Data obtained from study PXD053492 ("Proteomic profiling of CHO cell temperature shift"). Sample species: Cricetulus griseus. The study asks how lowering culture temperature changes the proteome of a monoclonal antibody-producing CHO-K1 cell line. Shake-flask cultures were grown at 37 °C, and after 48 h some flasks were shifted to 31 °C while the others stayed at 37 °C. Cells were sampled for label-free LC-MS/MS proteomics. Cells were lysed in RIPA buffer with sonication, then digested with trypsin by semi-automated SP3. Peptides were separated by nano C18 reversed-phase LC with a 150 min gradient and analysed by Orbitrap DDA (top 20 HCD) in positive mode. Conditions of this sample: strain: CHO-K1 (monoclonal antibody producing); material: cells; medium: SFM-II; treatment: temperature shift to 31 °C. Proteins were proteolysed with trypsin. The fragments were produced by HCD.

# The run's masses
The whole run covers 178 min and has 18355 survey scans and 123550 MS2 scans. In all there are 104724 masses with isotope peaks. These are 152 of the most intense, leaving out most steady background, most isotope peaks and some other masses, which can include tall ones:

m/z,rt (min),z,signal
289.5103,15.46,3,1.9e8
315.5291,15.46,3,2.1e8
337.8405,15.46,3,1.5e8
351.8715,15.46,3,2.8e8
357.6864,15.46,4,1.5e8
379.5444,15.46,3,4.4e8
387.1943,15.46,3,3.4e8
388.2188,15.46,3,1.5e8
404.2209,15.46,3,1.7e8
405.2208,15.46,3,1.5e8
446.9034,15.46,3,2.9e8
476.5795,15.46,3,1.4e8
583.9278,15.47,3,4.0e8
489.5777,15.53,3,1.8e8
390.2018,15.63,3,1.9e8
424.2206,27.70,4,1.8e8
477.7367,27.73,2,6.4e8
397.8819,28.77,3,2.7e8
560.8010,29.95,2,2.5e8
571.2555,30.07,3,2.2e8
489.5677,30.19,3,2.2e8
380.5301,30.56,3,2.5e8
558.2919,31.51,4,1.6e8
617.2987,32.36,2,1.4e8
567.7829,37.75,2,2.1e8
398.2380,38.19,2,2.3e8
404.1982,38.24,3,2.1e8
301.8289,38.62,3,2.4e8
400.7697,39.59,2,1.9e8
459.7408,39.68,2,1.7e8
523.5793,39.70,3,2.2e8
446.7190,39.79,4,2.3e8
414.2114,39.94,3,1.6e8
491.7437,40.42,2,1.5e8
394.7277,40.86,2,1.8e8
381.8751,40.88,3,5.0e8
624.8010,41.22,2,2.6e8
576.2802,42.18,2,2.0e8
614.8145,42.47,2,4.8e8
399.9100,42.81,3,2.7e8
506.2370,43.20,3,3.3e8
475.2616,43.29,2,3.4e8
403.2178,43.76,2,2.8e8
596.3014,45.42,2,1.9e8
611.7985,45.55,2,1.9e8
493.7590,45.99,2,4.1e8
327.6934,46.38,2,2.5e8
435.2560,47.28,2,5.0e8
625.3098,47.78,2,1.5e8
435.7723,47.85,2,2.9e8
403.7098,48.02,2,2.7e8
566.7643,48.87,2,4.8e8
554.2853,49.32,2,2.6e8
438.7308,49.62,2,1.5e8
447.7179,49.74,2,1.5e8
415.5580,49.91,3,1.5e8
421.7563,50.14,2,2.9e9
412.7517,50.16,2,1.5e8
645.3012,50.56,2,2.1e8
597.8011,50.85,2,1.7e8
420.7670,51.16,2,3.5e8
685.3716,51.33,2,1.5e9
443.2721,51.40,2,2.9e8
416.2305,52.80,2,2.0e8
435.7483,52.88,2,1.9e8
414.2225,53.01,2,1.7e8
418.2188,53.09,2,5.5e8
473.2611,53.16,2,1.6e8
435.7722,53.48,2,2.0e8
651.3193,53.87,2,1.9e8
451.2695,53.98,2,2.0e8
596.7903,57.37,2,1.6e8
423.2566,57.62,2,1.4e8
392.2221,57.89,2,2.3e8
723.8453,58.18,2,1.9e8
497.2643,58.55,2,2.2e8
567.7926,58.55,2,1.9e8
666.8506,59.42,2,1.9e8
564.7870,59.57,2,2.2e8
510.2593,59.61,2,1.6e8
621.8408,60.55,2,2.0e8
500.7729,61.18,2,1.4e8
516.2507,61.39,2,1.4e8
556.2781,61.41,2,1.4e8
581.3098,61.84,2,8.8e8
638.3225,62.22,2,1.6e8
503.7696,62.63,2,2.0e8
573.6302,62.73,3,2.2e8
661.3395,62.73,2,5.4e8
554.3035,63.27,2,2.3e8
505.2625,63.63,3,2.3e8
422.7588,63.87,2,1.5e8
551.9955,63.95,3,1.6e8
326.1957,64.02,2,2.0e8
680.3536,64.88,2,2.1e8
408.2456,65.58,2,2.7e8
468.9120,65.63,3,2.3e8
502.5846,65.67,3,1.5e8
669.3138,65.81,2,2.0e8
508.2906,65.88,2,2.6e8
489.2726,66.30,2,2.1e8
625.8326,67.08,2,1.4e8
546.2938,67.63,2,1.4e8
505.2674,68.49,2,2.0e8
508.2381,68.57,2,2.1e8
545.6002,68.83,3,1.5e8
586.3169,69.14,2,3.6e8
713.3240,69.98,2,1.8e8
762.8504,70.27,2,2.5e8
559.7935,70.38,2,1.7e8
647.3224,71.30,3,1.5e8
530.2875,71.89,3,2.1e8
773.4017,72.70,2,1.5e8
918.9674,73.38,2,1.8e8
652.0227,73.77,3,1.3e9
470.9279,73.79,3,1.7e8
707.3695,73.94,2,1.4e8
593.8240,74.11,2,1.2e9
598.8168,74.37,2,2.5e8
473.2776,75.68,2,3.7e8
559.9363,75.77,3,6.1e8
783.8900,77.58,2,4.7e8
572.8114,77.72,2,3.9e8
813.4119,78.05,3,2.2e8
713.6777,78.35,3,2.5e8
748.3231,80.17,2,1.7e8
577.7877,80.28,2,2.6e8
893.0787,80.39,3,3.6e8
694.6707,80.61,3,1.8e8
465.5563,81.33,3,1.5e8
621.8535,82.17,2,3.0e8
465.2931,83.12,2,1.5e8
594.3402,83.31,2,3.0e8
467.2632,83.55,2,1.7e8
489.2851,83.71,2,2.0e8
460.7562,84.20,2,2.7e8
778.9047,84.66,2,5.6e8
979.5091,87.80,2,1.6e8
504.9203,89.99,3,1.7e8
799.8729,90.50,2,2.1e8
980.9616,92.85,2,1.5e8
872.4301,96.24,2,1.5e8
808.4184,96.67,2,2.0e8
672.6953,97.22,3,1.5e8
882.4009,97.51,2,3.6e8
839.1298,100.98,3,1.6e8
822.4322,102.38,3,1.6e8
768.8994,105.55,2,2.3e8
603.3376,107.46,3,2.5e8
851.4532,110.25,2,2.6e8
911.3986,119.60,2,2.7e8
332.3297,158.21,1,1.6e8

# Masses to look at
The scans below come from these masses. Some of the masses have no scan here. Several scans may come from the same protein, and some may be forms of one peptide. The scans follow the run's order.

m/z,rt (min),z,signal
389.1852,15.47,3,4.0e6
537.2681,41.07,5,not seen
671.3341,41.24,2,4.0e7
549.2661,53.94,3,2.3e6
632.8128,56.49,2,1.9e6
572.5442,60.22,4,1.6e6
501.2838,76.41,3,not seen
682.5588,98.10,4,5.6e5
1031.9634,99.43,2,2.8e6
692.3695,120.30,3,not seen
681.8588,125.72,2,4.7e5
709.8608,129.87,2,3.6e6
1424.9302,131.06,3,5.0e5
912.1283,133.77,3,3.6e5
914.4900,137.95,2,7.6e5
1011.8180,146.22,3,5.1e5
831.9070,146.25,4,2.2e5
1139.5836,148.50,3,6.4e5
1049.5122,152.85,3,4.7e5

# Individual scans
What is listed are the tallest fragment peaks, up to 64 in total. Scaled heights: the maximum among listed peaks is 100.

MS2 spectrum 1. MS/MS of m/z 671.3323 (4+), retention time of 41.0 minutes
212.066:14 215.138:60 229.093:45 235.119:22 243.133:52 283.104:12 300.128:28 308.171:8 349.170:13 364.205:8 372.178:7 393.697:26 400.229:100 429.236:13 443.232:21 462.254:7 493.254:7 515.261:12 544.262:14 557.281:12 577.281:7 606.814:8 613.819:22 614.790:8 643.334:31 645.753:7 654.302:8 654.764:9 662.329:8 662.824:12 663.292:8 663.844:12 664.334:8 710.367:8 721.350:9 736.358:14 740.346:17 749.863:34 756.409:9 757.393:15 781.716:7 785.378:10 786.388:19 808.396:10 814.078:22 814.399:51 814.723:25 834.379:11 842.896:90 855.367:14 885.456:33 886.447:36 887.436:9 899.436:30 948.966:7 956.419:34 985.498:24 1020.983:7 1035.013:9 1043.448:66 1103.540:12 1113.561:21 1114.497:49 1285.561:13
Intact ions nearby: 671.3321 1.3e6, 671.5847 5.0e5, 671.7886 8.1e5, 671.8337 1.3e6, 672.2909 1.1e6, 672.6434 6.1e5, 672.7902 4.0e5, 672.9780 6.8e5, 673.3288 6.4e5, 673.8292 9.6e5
Proposed sequence: IEPHHTAVLGEGDNVQVENKDPQR
Confidence: very high
Source protein: Pirin (Pir, A0A061HUL9)
Peak annotations: 400.229 y3 | 842.896 y15(2+) | 215.138 a2 | 243.133 b2 | 886.447 y7 | 749.863 y13(2+) | 885.456 b8 | 899.436 y16(2+) | 393.697 b7(2+) | 985.498 y8 | 814.078 y22(3+) | 235.119 int(PH) | 1113.561 y9 | 443.232 b8(2+) | 786.388 b7 | 757.393 y6 | 544.262 int(PHHTA) | 349.170 b6-H2O(2+) | 557.281 y9(2+) | 663.844 y11(2+) | 515.261 y4 | 1103.540 y20(2+) | 834.379 y15-NH3(2+) | 785.378 b15(2+) | 721.350 y12(2+) | 1035.013 y19(2+) | 606.814 y10(2+) | 781.716 y21(3+) | 948.966 y17(2+) | 372.178 int(PHH) | 493.254 y8(2+)

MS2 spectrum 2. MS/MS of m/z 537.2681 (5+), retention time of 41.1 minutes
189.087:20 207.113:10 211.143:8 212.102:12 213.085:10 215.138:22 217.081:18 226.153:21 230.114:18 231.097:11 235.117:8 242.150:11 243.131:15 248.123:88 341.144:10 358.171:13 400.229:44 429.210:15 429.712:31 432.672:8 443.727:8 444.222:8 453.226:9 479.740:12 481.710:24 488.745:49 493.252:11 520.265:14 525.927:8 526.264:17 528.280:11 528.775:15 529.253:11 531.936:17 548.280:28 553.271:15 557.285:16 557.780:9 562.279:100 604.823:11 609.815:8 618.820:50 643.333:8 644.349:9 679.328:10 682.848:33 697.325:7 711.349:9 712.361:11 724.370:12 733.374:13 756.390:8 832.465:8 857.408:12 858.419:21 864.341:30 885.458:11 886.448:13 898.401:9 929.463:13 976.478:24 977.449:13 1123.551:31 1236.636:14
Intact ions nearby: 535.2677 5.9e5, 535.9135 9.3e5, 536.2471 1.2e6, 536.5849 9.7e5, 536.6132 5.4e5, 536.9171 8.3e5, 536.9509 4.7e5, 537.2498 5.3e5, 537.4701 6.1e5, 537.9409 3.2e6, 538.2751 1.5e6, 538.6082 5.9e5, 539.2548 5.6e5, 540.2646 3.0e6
Same neutral mass as scan 1, at another charge and at about the same time. The peaks in common include that scan's b2, b8, y3, y7, y8(2+) and y9(2+).
Proposed sequence: IEPHHTAVLGEGDNVQVENKDPQR
Confidence: high
Source protein: Pirin (Pir, A0A061HUL9)
Peak annotations: 562.279 y15(3+) | 400.229 y3 | 548.280 y9-H2O(2+) | 215.138 a2 | 557.285 y9(2+) | 243.131 b2 | 358.171 int(NKD) | 886.448 y7 | 493.252 y8(2+) | 528.280 b10(2+) | 885.458 b8 | 712.361 y12-H2O(2+) | 341.144 int(DPQ) | 443.727 y7(2+) | 643.333 int(PHHTAV)

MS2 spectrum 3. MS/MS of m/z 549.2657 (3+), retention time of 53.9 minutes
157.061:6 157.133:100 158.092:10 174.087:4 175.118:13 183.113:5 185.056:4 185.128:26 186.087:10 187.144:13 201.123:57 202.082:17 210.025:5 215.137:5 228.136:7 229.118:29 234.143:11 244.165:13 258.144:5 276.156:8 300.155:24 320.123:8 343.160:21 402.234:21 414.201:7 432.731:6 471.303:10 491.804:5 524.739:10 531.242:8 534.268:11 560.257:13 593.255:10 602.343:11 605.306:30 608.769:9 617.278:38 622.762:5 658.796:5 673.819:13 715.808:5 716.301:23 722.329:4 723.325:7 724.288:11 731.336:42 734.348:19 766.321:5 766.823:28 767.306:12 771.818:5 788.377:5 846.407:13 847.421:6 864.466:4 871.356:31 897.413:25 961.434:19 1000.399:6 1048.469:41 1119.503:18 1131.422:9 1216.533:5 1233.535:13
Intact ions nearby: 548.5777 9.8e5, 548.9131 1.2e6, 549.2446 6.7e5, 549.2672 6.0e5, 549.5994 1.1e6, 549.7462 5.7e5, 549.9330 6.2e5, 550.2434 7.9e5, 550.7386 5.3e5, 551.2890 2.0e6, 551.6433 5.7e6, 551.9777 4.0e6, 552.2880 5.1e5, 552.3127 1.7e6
Proposed sequence: ALDINASDDEMARPK
Confidence: very high
Source protein: Acylamino-acid-releasing enzyme (Apeh, G3H8F2)
Peak annotations: 157.133 a2 | 731.336 y13(2+) | 1048.469 y9 | 617.278 y11(2+) | 185.128 b2 | 300.155 b3 | 343.160 int(DIN) | 961.434 y8 | 1119.503 y10 | 673.819 y12(2+) | 244.165 y2 | 1233.535 y11 | 846.407 y7 | 560.257 y10(2+) | 602.343 y5 | 158.092 int(NA-CO) | 524.739 y9(2+) | 186.087 int(NA) | 471.303 y4 | 608.769 y11-NH3(2+) | 228.136 int(IN) | 1216.533 y11-NH3 | 722.329 y13-H2O(2+)
Probably mixed in: VEFMDDTSR, charge 2, m/z 550.24; its peaks: 175.118 y1 | 229.118 b2 | 593.255 y5 | 724.288 y6 | 871.356 y7 | 1000.399 y8

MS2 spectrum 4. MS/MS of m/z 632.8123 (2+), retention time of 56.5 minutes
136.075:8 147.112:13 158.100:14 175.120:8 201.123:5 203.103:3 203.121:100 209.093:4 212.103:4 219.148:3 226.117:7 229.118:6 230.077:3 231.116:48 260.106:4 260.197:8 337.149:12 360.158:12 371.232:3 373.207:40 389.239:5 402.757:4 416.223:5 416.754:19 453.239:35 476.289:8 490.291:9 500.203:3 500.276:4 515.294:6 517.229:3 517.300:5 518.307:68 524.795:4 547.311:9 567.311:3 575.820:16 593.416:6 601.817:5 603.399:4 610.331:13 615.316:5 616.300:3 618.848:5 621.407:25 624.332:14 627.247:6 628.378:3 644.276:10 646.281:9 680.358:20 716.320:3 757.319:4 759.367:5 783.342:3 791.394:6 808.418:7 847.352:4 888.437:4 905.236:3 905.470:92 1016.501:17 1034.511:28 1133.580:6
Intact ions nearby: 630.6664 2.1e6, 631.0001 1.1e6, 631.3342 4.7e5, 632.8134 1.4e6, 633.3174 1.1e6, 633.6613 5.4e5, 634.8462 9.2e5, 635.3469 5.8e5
Proposed sequence: MVEPQYQELK
Confidence: very high
Source protein: Pirin (Pir, A0A061HUL9)
Peak annotations: 203.121 a2 | 905.470 y7 | 231.116 b2 | 453.239 y7(2+) | 1034.511 y8 | 680.358 y5 | 1016.501 y8-H2O | 147.112 y1 | 360.158 b3 | 646.281 int(PQYQE) | 260.197 y2 | 136.075 immonium Y | 226.117 int(PQ) | 808.418 y6 | 229.118 int(VE) | 1133.580 y9 | 791.394 y6-NH3 | 389.239 y3 | 759.367 int(PQYQEL) | 201.123 int(VE-CO) | 517.300 y4 | 888.437 y7-NH3 | 371.232 y3-H2O

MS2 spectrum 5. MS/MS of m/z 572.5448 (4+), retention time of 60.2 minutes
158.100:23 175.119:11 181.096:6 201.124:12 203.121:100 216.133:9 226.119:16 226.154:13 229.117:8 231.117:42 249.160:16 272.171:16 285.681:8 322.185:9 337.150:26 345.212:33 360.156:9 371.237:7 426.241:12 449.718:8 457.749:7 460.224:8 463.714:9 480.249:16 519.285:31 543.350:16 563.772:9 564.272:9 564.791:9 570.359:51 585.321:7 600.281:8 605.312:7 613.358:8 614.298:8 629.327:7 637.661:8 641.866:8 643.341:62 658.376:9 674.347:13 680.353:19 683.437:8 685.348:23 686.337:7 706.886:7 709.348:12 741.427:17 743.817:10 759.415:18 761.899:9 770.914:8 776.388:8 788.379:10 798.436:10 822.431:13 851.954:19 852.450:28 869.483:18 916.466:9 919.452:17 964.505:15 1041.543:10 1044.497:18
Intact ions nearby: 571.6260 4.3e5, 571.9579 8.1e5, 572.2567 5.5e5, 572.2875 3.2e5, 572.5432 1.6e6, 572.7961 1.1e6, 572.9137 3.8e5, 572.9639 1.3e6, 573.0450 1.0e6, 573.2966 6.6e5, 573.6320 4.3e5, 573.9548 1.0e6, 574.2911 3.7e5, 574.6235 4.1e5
Relative to scan 4, this peptide measures about 1022.54 Da heavier. Shared peaks include that scan's b2 and b3. Shifted by that mass, divided by the ion's charge: that scan's y7(2+) to 964.505 (y16(2+) here).
Proposed sequence: MVEPQYQELKNDEIPKPTK
Confidence: very high
Source protein: Pirin (Pir, A0A061HUL9)
Peak annotations: 203.121 a2 | 643.341 y16(3+) | 570.359 y5 | 231.117 b2 | 345.212 y3 | 852.450 y14(2+) 13C | 851.954 y14(2+) | 964.505 y16(2+) | 1041.543 y9 | 360.156 b3 | 761.899 y13-NH3(2+) | 683.437 y6 | 641.866 y11(2+) | 285.681 y5(2+) | 585.321 y10(2+)

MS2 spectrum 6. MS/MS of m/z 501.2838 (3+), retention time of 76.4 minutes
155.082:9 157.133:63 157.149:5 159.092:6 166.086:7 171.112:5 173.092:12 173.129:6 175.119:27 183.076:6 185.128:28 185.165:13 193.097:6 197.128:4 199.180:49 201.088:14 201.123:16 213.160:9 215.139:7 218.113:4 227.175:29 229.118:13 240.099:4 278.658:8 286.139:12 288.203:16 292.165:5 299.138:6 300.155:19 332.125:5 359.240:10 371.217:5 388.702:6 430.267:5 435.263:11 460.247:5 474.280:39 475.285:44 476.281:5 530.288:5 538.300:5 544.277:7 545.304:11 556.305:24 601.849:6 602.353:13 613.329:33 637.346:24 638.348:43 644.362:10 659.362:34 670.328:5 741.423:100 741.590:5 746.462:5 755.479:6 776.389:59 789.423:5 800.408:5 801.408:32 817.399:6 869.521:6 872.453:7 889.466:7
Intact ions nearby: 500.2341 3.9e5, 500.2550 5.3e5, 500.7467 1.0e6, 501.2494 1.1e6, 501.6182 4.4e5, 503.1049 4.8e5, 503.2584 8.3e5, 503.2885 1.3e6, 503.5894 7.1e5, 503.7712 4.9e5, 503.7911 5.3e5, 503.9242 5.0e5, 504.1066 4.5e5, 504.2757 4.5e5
Proposed sequence: ALDLGYKPGIDAIR
Confidence: very high
Source protein: NADH-ubiquinone oxidoreductase 75 kDa subunit, mitochondrial (Ndufs1, G3HDL7)
Peak annotations: 741.423 y7 | 157.133 a2 | 659.362 y12(2+) | 185.128 b2 | 175.119 y1 | 300.155 b3 | 288.203 y2 | 286.139 int(DLG) | 545.304 y10(2+) | 435.263 y8(2+) | 359.240 y3 | 601.849 y11(2+) | 869.521 y8 | 371.217 y7(2+)

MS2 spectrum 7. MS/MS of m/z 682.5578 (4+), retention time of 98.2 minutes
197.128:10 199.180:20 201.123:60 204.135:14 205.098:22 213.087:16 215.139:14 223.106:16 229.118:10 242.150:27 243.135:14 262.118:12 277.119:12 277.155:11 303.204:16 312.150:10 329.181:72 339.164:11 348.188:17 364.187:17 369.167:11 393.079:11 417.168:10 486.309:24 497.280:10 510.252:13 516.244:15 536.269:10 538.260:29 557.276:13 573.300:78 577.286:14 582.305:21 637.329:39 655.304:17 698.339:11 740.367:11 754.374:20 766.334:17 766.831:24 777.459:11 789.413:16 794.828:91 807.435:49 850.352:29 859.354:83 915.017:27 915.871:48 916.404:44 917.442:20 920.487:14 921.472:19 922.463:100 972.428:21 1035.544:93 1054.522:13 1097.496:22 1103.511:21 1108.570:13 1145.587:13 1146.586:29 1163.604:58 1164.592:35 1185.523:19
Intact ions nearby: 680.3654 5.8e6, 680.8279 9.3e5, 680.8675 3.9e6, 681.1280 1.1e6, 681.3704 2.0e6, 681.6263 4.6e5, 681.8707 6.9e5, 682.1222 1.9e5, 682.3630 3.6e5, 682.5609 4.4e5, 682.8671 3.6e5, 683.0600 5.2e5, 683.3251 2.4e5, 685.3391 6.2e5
Proposed sequence: GFETVSYLLEGGSMAHEDFC[+57.0215]GHVGK
Confidence: high
Source protein: Pirin (Pir, A0A061HUL9)
Peak annotations: 794.828 y15(2+) | 859.354 y16(2+) | 850.352 y16-H2O(2+) | 766.831 y14(2+) 13C | 1097.496 y20(2+) | 205.098 b2 | 972.428 y18(2+) | 1185.523 y10 | 364.187 int(SYL) | 766.334 y14(2+) | 303.204 y3 | 516.244 b5-H2O | 204.135 y2 | 497.280 y5

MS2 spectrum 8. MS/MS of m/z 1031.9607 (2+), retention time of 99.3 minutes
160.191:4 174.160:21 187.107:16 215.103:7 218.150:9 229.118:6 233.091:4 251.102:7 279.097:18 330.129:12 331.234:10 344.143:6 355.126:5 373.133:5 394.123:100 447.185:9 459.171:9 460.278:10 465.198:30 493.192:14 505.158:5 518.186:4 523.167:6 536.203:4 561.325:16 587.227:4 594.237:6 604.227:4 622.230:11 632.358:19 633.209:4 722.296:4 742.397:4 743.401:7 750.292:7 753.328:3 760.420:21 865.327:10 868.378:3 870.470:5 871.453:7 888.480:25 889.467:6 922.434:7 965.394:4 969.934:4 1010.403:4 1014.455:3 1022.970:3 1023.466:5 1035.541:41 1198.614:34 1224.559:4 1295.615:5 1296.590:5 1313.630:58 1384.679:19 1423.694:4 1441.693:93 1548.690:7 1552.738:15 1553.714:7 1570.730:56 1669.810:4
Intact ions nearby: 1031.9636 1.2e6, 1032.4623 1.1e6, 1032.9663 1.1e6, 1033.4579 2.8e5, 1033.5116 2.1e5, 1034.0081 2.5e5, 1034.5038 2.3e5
Proposed sequence: YDDVEGAN[+0.9840]YFQQATELAK
Confidence: very high
Source protein: NADH-ubiquinone oxidoreductase 75 kDa subunit, mitochondrial (Ndufs1, G3HDL7)
Peak annotations: 394.123 b3 | 1441.693 y13 | 1313.630 y11 | 1570.730 y14 | 1035.541 y9 | 1198.614 y10 | 465.198 a4 | 888.480 y8 | 760.420 y7 | 632.358 y6 | 1384.679 y12 | 279.097 b2 | 187.107 int(DV-CO) | 561.325 y5 | 1552.738 y14-H2O | 493.192 b4 | 330.129 int(DDV) | 622.230 b5 | 331.234 y3 | 865.327 b8 | 460.278 y4 | 218.150 y2 | 459.171 int(DDVE) | 743.401 y7-NH3 | 750.292 b7 | 251.102 a2 | 871.453 y8-NH3 | 215.103 int(DV) | 1553.714 y14-NH3 | 229.118 int(VE) | 344.143 int(DVE) | 594.237 a5 | 373.133 int(EGAN[+0.9840]) | 1023.466 precursor-NH3(2+) | 870.470 y8-H2O | 1295.615 y11-H2O | 1296.590 y11-NH3 | 742.397 y7-H2O | 722.296 a7 | 604.227 b5-H2O | 1669.810 y15 | 1423.694 y13-H2O | 1022.970 precursor-H2O(2+)

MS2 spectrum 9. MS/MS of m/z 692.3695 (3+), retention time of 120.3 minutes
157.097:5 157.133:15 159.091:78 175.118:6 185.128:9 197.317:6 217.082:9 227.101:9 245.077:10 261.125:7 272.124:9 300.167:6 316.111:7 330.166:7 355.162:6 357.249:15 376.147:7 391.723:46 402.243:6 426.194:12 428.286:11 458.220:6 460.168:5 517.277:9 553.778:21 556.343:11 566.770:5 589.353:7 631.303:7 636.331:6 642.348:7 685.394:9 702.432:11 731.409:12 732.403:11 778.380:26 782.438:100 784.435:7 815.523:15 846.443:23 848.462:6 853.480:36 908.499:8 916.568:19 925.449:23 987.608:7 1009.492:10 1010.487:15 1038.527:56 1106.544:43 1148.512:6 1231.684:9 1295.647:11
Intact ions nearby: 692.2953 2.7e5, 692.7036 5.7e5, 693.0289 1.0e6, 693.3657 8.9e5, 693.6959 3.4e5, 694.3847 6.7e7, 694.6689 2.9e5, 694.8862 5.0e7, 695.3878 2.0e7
Proposed sequence: ALSEIAGLTLPYDTLDQVR
Confidence: very high
Source protein: NADH-ubiquinone oxidoreductase 75 kDa subunit, mitochondrial (Ndufs1, G3HDL7)
Peak annotations: 1106.544 y9 | 846.443 y7 | 553.778 y9(2+) | 157.133 a2 | 731.409 y6 | 1009.492 y8 | 185.128 b2 | 517.277 y4 | 642.348 b7 | 402.243 y3 | 175.118 y1

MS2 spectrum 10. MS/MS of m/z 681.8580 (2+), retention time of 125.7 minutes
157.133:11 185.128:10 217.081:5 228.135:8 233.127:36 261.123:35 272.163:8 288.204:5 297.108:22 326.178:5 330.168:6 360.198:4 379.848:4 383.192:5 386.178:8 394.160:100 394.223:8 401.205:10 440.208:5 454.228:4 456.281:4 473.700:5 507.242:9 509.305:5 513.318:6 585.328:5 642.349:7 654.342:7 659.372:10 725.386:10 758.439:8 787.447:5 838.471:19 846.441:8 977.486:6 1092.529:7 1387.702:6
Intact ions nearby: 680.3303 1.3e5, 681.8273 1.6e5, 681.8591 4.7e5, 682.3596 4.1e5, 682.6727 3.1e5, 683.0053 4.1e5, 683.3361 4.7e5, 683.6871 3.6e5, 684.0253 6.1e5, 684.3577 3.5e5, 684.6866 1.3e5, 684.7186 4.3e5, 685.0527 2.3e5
Relative to scan 9, this peptide measures about 712.39 Da lighter. The peaks in common include that scan's b2 and b7. Moved by the same mass: that scan's y8 to 297.108 (y2 here), y9 to 394.160 (y3 here).
Proposed sequence: ALSEIAGLTLPYD
Confidence: very high
Source protein: NADH-ubiquinone oxidoreductase 75 kDa subunit, mitochondrial (Ndufs1, G3HDL7)
Peak annotations: 394.160 y3 | 233.127 int(PY-CO) | 261.123 int(PY) | 297.108 y2 | 838.471 b9-H2O | 157.133 a2 | 185.128 b2 | 401.205 b4 | 507.242 y4 | 272.163 b3 | 642.349 b7 | 330.168 int(LSE) | 585.328 b6 | 217.081 int(SE) | 383.192 b4-H2O

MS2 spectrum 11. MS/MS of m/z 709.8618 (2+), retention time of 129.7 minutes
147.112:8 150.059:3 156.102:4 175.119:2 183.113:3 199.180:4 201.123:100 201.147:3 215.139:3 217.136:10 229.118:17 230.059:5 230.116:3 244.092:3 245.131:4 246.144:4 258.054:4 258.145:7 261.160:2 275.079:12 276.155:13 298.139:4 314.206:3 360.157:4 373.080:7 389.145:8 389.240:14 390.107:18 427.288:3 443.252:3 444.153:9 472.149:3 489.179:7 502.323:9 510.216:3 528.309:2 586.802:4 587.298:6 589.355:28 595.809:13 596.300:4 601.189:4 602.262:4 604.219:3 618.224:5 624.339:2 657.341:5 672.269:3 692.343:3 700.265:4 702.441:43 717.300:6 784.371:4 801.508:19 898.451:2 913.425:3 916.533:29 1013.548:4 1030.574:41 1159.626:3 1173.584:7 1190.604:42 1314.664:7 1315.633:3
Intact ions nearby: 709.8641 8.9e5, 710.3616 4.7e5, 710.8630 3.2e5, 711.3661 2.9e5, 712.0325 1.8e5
Proposed sequence: DIC[+57.0215]NDVLSLLEK
Confidence: very high
Source protein: 14-3-3 protein zeta/delta (Ywhaz, G3HKZ1)
Peak annotations: 201.123 a2 | 702.441 y6 | 1190.604 y10 | 1030.574 y9 | 916.533 y8 | 589.355 y5 | 801.508 y7 | 390.107 int(C[+57.0215]ND) | 229.118 b2 | 389.240 y3 | 595.809 y10(2+) | 276.155 y2 | 275.079 int(C[+57.0215]N) | 502.323 y4 | 389.145 b3 | 147.112 y1 | 1173.584 y10-NH3 | 258.145 y2-H2O | 489.179 int(C[+57.0215]NDV) | 587.298 y10-NH3(2+) | 618.224 b5 | 601.189 b5-NH3 | 586.802 y10-H2O(2+) | 700.265 b6-NH3 | 1013.548 y9-NH3 | 314.206 int(LSL) | 443.252 int(SLLE)

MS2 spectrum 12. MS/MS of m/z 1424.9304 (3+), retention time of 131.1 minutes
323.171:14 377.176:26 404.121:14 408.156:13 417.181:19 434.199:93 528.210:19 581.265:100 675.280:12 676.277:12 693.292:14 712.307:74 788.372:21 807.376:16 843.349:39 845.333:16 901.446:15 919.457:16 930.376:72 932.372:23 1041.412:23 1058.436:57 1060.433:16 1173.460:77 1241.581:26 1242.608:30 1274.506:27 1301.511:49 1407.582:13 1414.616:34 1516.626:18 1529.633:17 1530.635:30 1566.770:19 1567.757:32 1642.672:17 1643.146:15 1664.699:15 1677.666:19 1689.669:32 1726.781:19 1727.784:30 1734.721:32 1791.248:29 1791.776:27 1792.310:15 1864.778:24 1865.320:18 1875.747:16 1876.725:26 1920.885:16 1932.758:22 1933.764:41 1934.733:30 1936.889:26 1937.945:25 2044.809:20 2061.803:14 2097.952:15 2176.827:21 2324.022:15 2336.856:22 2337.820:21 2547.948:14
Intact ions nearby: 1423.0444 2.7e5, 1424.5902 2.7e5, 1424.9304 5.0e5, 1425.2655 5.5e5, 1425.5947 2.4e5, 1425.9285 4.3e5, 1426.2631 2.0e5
Proposed sequence: EGVMEFLLANHPLDC[+57.0215]PIC[+57.0215]DQ[+0.9840]GGEC[+57.0215]DLQDQSMMFGSDR
Confidence: moderate
Competing matches: EGVMEFLLANHPLDC[+57.0215]PIC[+57.0215]DQGGEC[+57.0215]DLQDQSMMFGSDR at M+1 - very low
Source protein: NADH-ubiquinone oxidoreductase 75 kDa subunit, mitochondrial (Ndufs1, G3HDL7)
Peak annotations, assuming the first: 581.265 y5 | 434.199 y4 | 1173.460 y10 | 712.307 y6 | 930.376 y8 | 1058.436 y9 | 1301.511 y11 | 1933.764 y17 13C | 843.349 y7 | 1414.616 y12 | 1689.669 y14 | 1530.635 y13 13C | 1727.784 b15 13C | 377.176 y3 | 1241.581 b11 | 1041.412 y9-NH3 | 1932.758 y17 | 2336.856 y20 | 2176.827 y19 | 788.372 b7-H2O | 528.210 b5-H2O | 1566.770 b14 | 417.181 b4 | 1726.781 b15 | 1677.666 y29(2+) | 1529.633 y13 | 919.457 b8 | 845.333 y14(2+) | 1875.747 y16 | 2324.022 b20-NH3 | 901.446 b8-H2O | 404.121 int(GGEC[+57.0215]) | 693.292 b6 | 2061.803 y18 | 408.156 int(MEF) | 675.280 b6-H2O

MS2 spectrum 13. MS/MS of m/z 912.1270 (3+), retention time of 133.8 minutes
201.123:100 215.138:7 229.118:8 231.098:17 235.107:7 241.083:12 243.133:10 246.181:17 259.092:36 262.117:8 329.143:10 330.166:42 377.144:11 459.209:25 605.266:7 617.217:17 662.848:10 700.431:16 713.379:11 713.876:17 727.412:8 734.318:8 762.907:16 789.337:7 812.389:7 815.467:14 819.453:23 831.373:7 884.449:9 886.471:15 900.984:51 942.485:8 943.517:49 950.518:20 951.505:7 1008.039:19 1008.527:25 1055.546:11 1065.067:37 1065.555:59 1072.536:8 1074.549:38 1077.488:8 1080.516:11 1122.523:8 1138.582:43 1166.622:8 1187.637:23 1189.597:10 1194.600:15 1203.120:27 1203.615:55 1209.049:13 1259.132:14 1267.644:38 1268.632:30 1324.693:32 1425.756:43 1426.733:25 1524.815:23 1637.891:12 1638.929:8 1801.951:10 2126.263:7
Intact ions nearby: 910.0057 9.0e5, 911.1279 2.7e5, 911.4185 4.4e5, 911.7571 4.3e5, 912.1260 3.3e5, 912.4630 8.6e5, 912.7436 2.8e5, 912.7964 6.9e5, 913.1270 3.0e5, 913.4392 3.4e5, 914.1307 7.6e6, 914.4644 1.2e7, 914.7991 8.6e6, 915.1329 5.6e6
Proposed sequence: SLEEFNDVYLVTHLMGADLNNIVK
Confidence: very high
Source protein: mitogen-activated protein kinase (H671_1g3582, A0A061IN33)
Peak annotations: 201.123 b2 | 1203.615 y21(2+) 13C | 900.984 y16(2+) | 943.517 y9 | 1425.756 y13 | 1138.582 y20(2+) | 330.166 b3 | 1267.644 y22(2+) | 1074.549 y10 | 1065.067 y19(2+) | 259.092 int(EE) | 1324.693 y12 | 1203.120 y21(2+) | 459.209 b4 | 1524.815 y14 | 819.453 y15(2+) | 1187.637 y11 | 950.518 y17(2+) | 1008.039 y18(2+) | 231.098 int(EE-CO) | 246.181 y2 | 713.876 y13(2+) 13C | 700.431 y6 | 762.907 y14(2+) | 1194.600 y21-NH3(2+) | 815.467 y7 | 1259.132 y22-NH3(2+) | 1637.891 y15 | 241.083 int(EE-H2O) | 713.379 y13(2+) | 377.144 int(FND) | 329.143 int(NDV) | 243.133 int(LE) | 662.848 y12(2+) | 262.117 int(FN) | 229.118 int(DL) | 1122.523 b20-H2O(2+) | 215.138 int(LE-CO)

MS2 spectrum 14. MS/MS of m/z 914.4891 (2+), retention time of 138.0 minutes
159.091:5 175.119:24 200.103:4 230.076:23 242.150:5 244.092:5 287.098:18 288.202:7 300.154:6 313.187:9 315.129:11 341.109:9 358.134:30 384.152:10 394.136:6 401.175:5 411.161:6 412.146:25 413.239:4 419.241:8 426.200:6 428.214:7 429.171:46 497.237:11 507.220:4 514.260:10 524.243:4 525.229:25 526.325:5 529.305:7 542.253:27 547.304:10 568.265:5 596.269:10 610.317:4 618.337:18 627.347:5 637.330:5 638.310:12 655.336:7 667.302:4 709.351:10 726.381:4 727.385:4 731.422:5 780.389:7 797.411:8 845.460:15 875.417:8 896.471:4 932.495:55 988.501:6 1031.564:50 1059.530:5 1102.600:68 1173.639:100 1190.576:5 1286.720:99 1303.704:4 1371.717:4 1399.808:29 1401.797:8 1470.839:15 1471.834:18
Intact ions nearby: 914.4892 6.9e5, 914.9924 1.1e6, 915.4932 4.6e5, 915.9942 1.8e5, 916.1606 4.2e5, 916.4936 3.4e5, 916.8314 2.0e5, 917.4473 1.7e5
Proposed sequence: NDGAAILAAVSNIAQMIR
Confidence: very high
Source protein: NADH-ubiquinone oxidoreductase 75 kDa subunit, mitochondrial (Ndufs1, G3HDL7)
Peak annotations: 1173.639 y11 | 1286.720 y12 | 1102.600 y10 | 932.495 y8 | 1031.564 y9 | 429.171 b5 | 358.134 b4 | 1399.808 y13 | 542.253 b6 | 525.229 b6-NH3 | 412.146 b5-NH3 | 175.119 y1 | 230.076 b2 | 618.337 y5 | 287.098 b3 | 1471.834 y14 13C | 845.460 y7 | 1470.839 y14 | 638.310 b7-NH3 | 315.129 int(DGAA) | 514.260 a6 | 547.304 y4 | 709.351 b8-NH3 | 341.109 b4-NH3 | 313.187 int(IAQ) | 797.411 b9 | 419.241 y3 | 780.389 b9-NH3 | 655.336 b7 | 288.202 y2 | 411.161 b5-H2O | 244.092 int(DGA) | 637.330 b7-H2O | 242.150 int(AAV) | 401.175 a5 | 731.422 y6 | 627.347 a7 | 524.243 b6-H2O | 200.103 int(AQ) | 896.471 b10 | 726.381 b8

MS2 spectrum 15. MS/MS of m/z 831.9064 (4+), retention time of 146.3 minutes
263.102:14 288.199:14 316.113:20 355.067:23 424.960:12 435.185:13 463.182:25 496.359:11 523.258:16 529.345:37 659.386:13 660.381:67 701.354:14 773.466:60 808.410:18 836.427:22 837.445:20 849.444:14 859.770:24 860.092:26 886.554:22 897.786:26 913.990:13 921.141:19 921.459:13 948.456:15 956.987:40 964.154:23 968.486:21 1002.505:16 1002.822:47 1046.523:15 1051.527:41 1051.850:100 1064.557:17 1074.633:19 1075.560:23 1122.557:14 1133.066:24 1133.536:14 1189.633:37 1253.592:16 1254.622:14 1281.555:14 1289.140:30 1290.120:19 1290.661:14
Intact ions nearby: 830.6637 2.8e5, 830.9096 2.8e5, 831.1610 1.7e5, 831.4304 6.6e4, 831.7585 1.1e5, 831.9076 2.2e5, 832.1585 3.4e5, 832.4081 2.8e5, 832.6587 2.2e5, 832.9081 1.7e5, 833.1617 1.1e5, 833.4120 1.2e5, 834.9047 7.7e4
Proposed sequence: TAFDEAIAELDTLSEESYKDSTLIMQLLR plus a sodium ion in place of a proton (+21.982 Da), site not determined
Confidence: low
Source protein: 14-3-3 protein zeta/delta (Ywhaz, G3HKZ1), if the peptide is right
Peak annotations: 660.381 y5 | 773.466 y6 | 1051.527 y27(3+) | 956.987 y16(2+) | 529.345 y4 | 1289.140 y22(2+) | 463.182 int(AFDE) | 859.770 y22(3+) | 964.154 y25(3+) | 886.554 y7 | 316.113 int(DEA) | 921.141 y24(3+) | 1074.633 y9 | 1002.505 y26(3+) | 948.456 y16-NH3(2+) | 263.102 int(FD) | 1281.555 b12-H2O | 288.199 y2 | 435.185 b4 | 659.386 y11(2+)

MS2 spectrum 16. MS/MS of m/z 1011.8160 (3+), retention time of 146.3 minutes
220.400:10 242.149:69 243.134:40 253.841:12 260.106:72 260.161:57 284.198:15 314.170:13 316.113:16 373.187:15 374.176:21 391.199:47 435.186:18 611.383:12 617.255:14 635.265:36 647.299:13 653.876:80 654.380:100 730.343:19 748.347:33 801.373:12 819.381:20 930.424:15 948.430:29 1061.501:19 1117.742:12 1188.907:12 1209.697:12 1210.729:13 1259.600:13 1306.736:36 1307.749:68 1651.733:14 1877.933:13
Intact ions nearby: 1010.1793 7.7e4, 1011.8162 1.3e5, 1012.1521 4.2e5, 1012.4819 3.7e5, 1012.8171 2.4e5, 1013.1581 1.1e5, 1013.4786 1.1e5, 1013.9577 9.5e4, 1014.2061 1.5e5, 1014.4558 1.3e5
Proposed sequence: TAFDEAIAELDTLSEESYKDSTLIMQL
Confidence: high
Source protein: 14-3-3 protein zeta/delta (Ywhaz, G3HKZ1)
Peak annotations: 242.149 y2-H2O | 260.161 y2 | 391.199 y3 | 243.134 y2-NH3 | 635.265 b6 | 748.347 b7 | 948.430 b9 | 374.176 y3-NH3 | 819.381 b8 | 1061.501 b10 | 730.343 b7-H2O | 435.186 b4 | 316.113 int(DEA) | 373.187 y3-H2O | 930.424 b9-H2O | 617.255 b6-H2O | 314.170 int(EAI) | 801.373 b8-H2O

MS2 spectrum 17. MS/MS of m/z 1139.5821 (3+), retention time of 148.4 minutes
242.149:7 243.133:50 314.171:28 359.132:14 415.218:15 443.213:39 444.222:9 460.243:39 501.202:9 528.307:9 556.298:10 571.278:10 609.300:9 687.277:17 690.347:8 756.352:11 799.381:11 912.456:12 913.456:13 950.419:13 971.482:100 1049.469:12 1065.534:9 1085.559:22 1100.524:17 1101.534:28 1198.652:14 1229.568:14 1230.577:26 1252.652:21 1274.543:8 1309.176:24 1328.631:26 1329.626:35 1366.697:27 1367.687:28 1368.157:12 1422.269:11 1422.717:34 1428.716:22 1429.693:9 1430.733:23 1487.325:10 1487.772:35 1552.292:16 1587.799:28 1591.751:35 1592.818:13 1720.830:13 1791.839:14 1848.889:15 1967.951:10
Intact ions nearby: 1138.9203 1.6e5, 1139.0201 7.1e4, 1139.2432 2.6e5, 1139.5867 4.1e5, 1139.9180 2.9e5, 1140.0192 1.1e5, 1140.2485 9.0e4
Proposed sequence: unidentified

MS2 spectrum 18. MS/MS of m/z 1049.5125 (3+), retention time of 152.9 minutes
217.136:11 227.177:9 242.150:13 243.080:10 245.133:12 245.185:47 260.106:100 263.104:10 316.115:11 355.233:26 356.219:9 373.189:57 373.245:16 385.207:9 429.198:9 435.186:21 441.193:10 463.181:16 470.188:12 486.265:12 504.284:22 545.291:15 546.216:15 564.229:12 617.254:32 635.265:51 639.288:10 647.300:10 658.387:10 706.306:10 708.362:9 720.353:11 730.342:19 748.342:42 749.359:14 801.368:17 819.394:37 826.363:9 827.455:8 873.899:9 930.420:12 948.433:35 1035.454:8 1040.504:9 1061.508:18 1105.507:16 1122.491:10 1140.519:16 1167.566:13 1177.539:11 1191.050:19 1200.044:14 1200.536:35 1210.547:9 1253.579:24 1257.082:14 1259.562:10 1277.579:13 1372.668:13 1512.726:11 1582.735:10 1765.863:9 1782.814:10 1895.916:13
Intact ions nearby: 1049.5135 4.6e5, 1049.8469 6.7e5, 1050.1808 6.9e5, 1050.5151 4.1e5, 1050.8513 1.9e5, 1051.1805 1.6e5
Relative to scan 16, the neutral mass is about 113.09 Da heavier. Shared peaks include that scan's b4, b6, b7, b8, b9 and b10. Moved by the same mass: that scan's y2 to 373.245 (y3 here), y3 to 504.284 (y4 here).
Proposed sequence: TAFDEAIAELDTLSEESYKDSTLIMQLL
Confidence: high
Source protein: 14-3-3 protein zeta/delta (Ywhaz, G3HKZ1)
Peak annotations: 260.106 int(MQ) | 373.189 int(IMQ) | 635.265 b6 | 245.185 y2 | 748.342 b7 | 819.394 b8 | 948.433 b9 | 1200.536 b22-NH3(2+) | 617.254 b6-H2O | 355.233 y3-H2O | 504.284 y4 | 435.186 b4 | 730.342 b7-H2O | 1061.508 b10 | 801.368 b8-H2O | 463.181 int(AFDE) | 373.245 y3 | 546.216 b5-H2O | 1200.044 b22-H2O(2+) | 1257.082 b23-NH3(2+) | 242.150 int(QL) | 1372.668 b13-H2O | 1277.579 b12 | 564.229 b5 | 930.420 b9-H2O | 245.133 int(IM) | 316.115 int(DEA) | 217.136 int(IM-CO) | 720.353 a7 | 263.104 int(FD) | 1259.562 b12-H2O | 356.219 y3-NH3 | 385.207 int(EAIA) | 429.198 int(DEAI)

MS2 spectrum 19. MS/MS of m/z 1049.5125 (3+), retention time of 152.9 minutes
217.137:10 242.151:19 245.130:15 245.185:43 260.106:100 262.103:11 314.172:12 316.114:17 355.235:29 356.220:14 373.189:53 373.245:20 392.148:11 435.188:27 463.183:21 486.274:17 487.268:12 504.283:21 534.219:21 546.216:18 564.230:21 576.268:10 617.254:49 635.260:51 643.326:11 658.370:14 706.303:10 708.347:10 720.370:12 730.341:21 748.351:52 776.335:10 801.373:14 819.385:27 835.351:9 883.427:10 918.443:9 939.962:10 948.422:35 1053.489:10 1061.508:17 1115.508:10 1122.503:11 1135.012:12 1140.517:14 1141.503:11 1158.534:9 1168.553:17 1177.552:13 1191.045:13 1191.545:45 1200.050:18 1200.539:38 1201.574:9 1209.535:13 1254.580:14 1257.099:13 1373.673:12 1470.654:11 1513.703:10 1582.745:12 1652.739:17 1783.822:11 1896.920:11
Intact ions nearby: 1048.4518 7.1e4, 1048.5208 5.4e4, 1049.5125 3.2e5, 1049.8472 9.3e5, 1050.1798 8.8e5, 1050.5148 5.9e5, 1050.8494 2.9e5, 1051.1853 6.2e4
Same precursor as scan 18 and at about the same time. Shared peaks include scan 18's b6, b7, b8, b9, b10, y2, y3 and y4.
Proposed sequence: TAFDEAIAELDTLSEESYKDSTLIMQLL
Confidence: high
Source protein: 14-3-3 protein zeta/delta (Ywhaz, G3HKZ1)
Peak annotations: 260.106 int(MQ) | 373.189 int(IMQ) | 748.351 b7 | 635.260 b6 | 617.254 b6-H2O | 245.185 y2 | 1200.539 b22-NH3(2+) | 948.422 b9 | 355.235 y3-H2O | 819.385 b8 | 435.188 b4 | 730.341 b7-H2O | 564.230 b5 | 504.283 y4 | 463.183 int(AFDE) | 373.245 y3 | 242.151 int(QL) | 546.216 b5-H2O | 1200.050 b22-H2O(2+) | 1061.508 b10 | 486.274 y4-H2O | 316.114 int(DEA) | 245.130 int(IM) | 801.373 b8-H2O | 356.220 y3-NH3 | 1257.099 b23-NH3(2+) | 487.268 y4-NH3 | 314.172 int(EAI) | 217.137 int(IM-CO) | 1158.534 b21(2+)

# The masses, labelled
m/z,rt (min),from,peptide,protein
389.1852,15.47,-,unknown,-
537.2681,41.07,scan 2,IEPHHTAVLGEGDNVQVENKDPQR,Pir
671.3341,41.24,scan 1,IEPHHTAVLGEGDNVQVENKDPQR,Pir
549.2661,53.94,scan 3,ALDINASDDEMARPK,Apeh
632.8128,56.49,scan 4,MVEPQYQELK,Pir
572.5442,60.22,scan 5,MVEPQYQELKNDEIPKPTK,Pir
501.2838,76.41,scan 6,ALDLGYKPGIDAIR,Ndufs1
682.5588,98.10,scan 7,GFETVSYLLEGGSMAHEDFC[+57.0215]GHVGK,Pir
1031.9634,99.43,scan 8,YDDVEGAN[+0.9840]YFQQATELAK,Ndufs1
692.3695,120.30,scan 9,ALSEIAGLTLPYDTLDQVR,Ndufs1
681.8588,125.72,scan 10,ALSEIAGLTLPYD,Ndufs1
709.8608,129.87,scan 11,DIC[+57.0215]NDVLSLLEK,Ywhaz
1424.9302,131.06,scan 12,EGVMEFLLANHPLDC[+57.0215]PIC[+57.0215]DQ[+0.9840]GGEC[+57.0215]DLQDQSMMFGSDR (uncertain),Ndufs1
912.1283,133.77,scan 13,SLEEFNDVYLVTHLMGADLNNIVK,mitogen-activated protein kinase (A0A061IN33)
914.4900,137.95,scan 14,NDGAAILAAVSNIAQMIR,Ndufs1
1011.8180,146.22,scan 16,TAFDEAIAELDTLSEESYKDSTLIMQL,Ywhaz
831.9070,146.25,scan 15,TAFDEAIAELDTLSEESYKDSTLIMQLLR with a sodium ion in place of a proton (+21.982 Da); the site is not settled (only a guess),"Ywhaz, if the peptide is right"
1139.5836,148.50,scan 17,unknown,-
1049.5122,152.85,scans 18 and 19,TAFDEAIAELDTLSEESYKDSTLIMQLL,Ywhaz

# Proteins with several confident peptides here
- Scans 1, 2, 4, 5 and 7: 4 peptides of Pirin (Pir, A0A061HUL9). These scans cover residues 60-84, 126-144 and 212-235 of its 290 residues.
- Scans 6, 8, 9, 10, 12 and 14: 6 peptides of NADH-ubiquinone oxidoreductase 75 kDa subunit, mitochondrial (Ndufs1, G3HDL7). These scans cover residues 114-150, 484-501, 525-538, 625-643 and 656-673 of its 727 residues.
- Scans 11, 16, 18 and 19: 3 peptides of 14-3-3 protein zeta/delta (Ywhaz, G3HKZ1). These scans cover residues 92-103 and 194-221 of its 245 residues. Scan 15 may belong here too.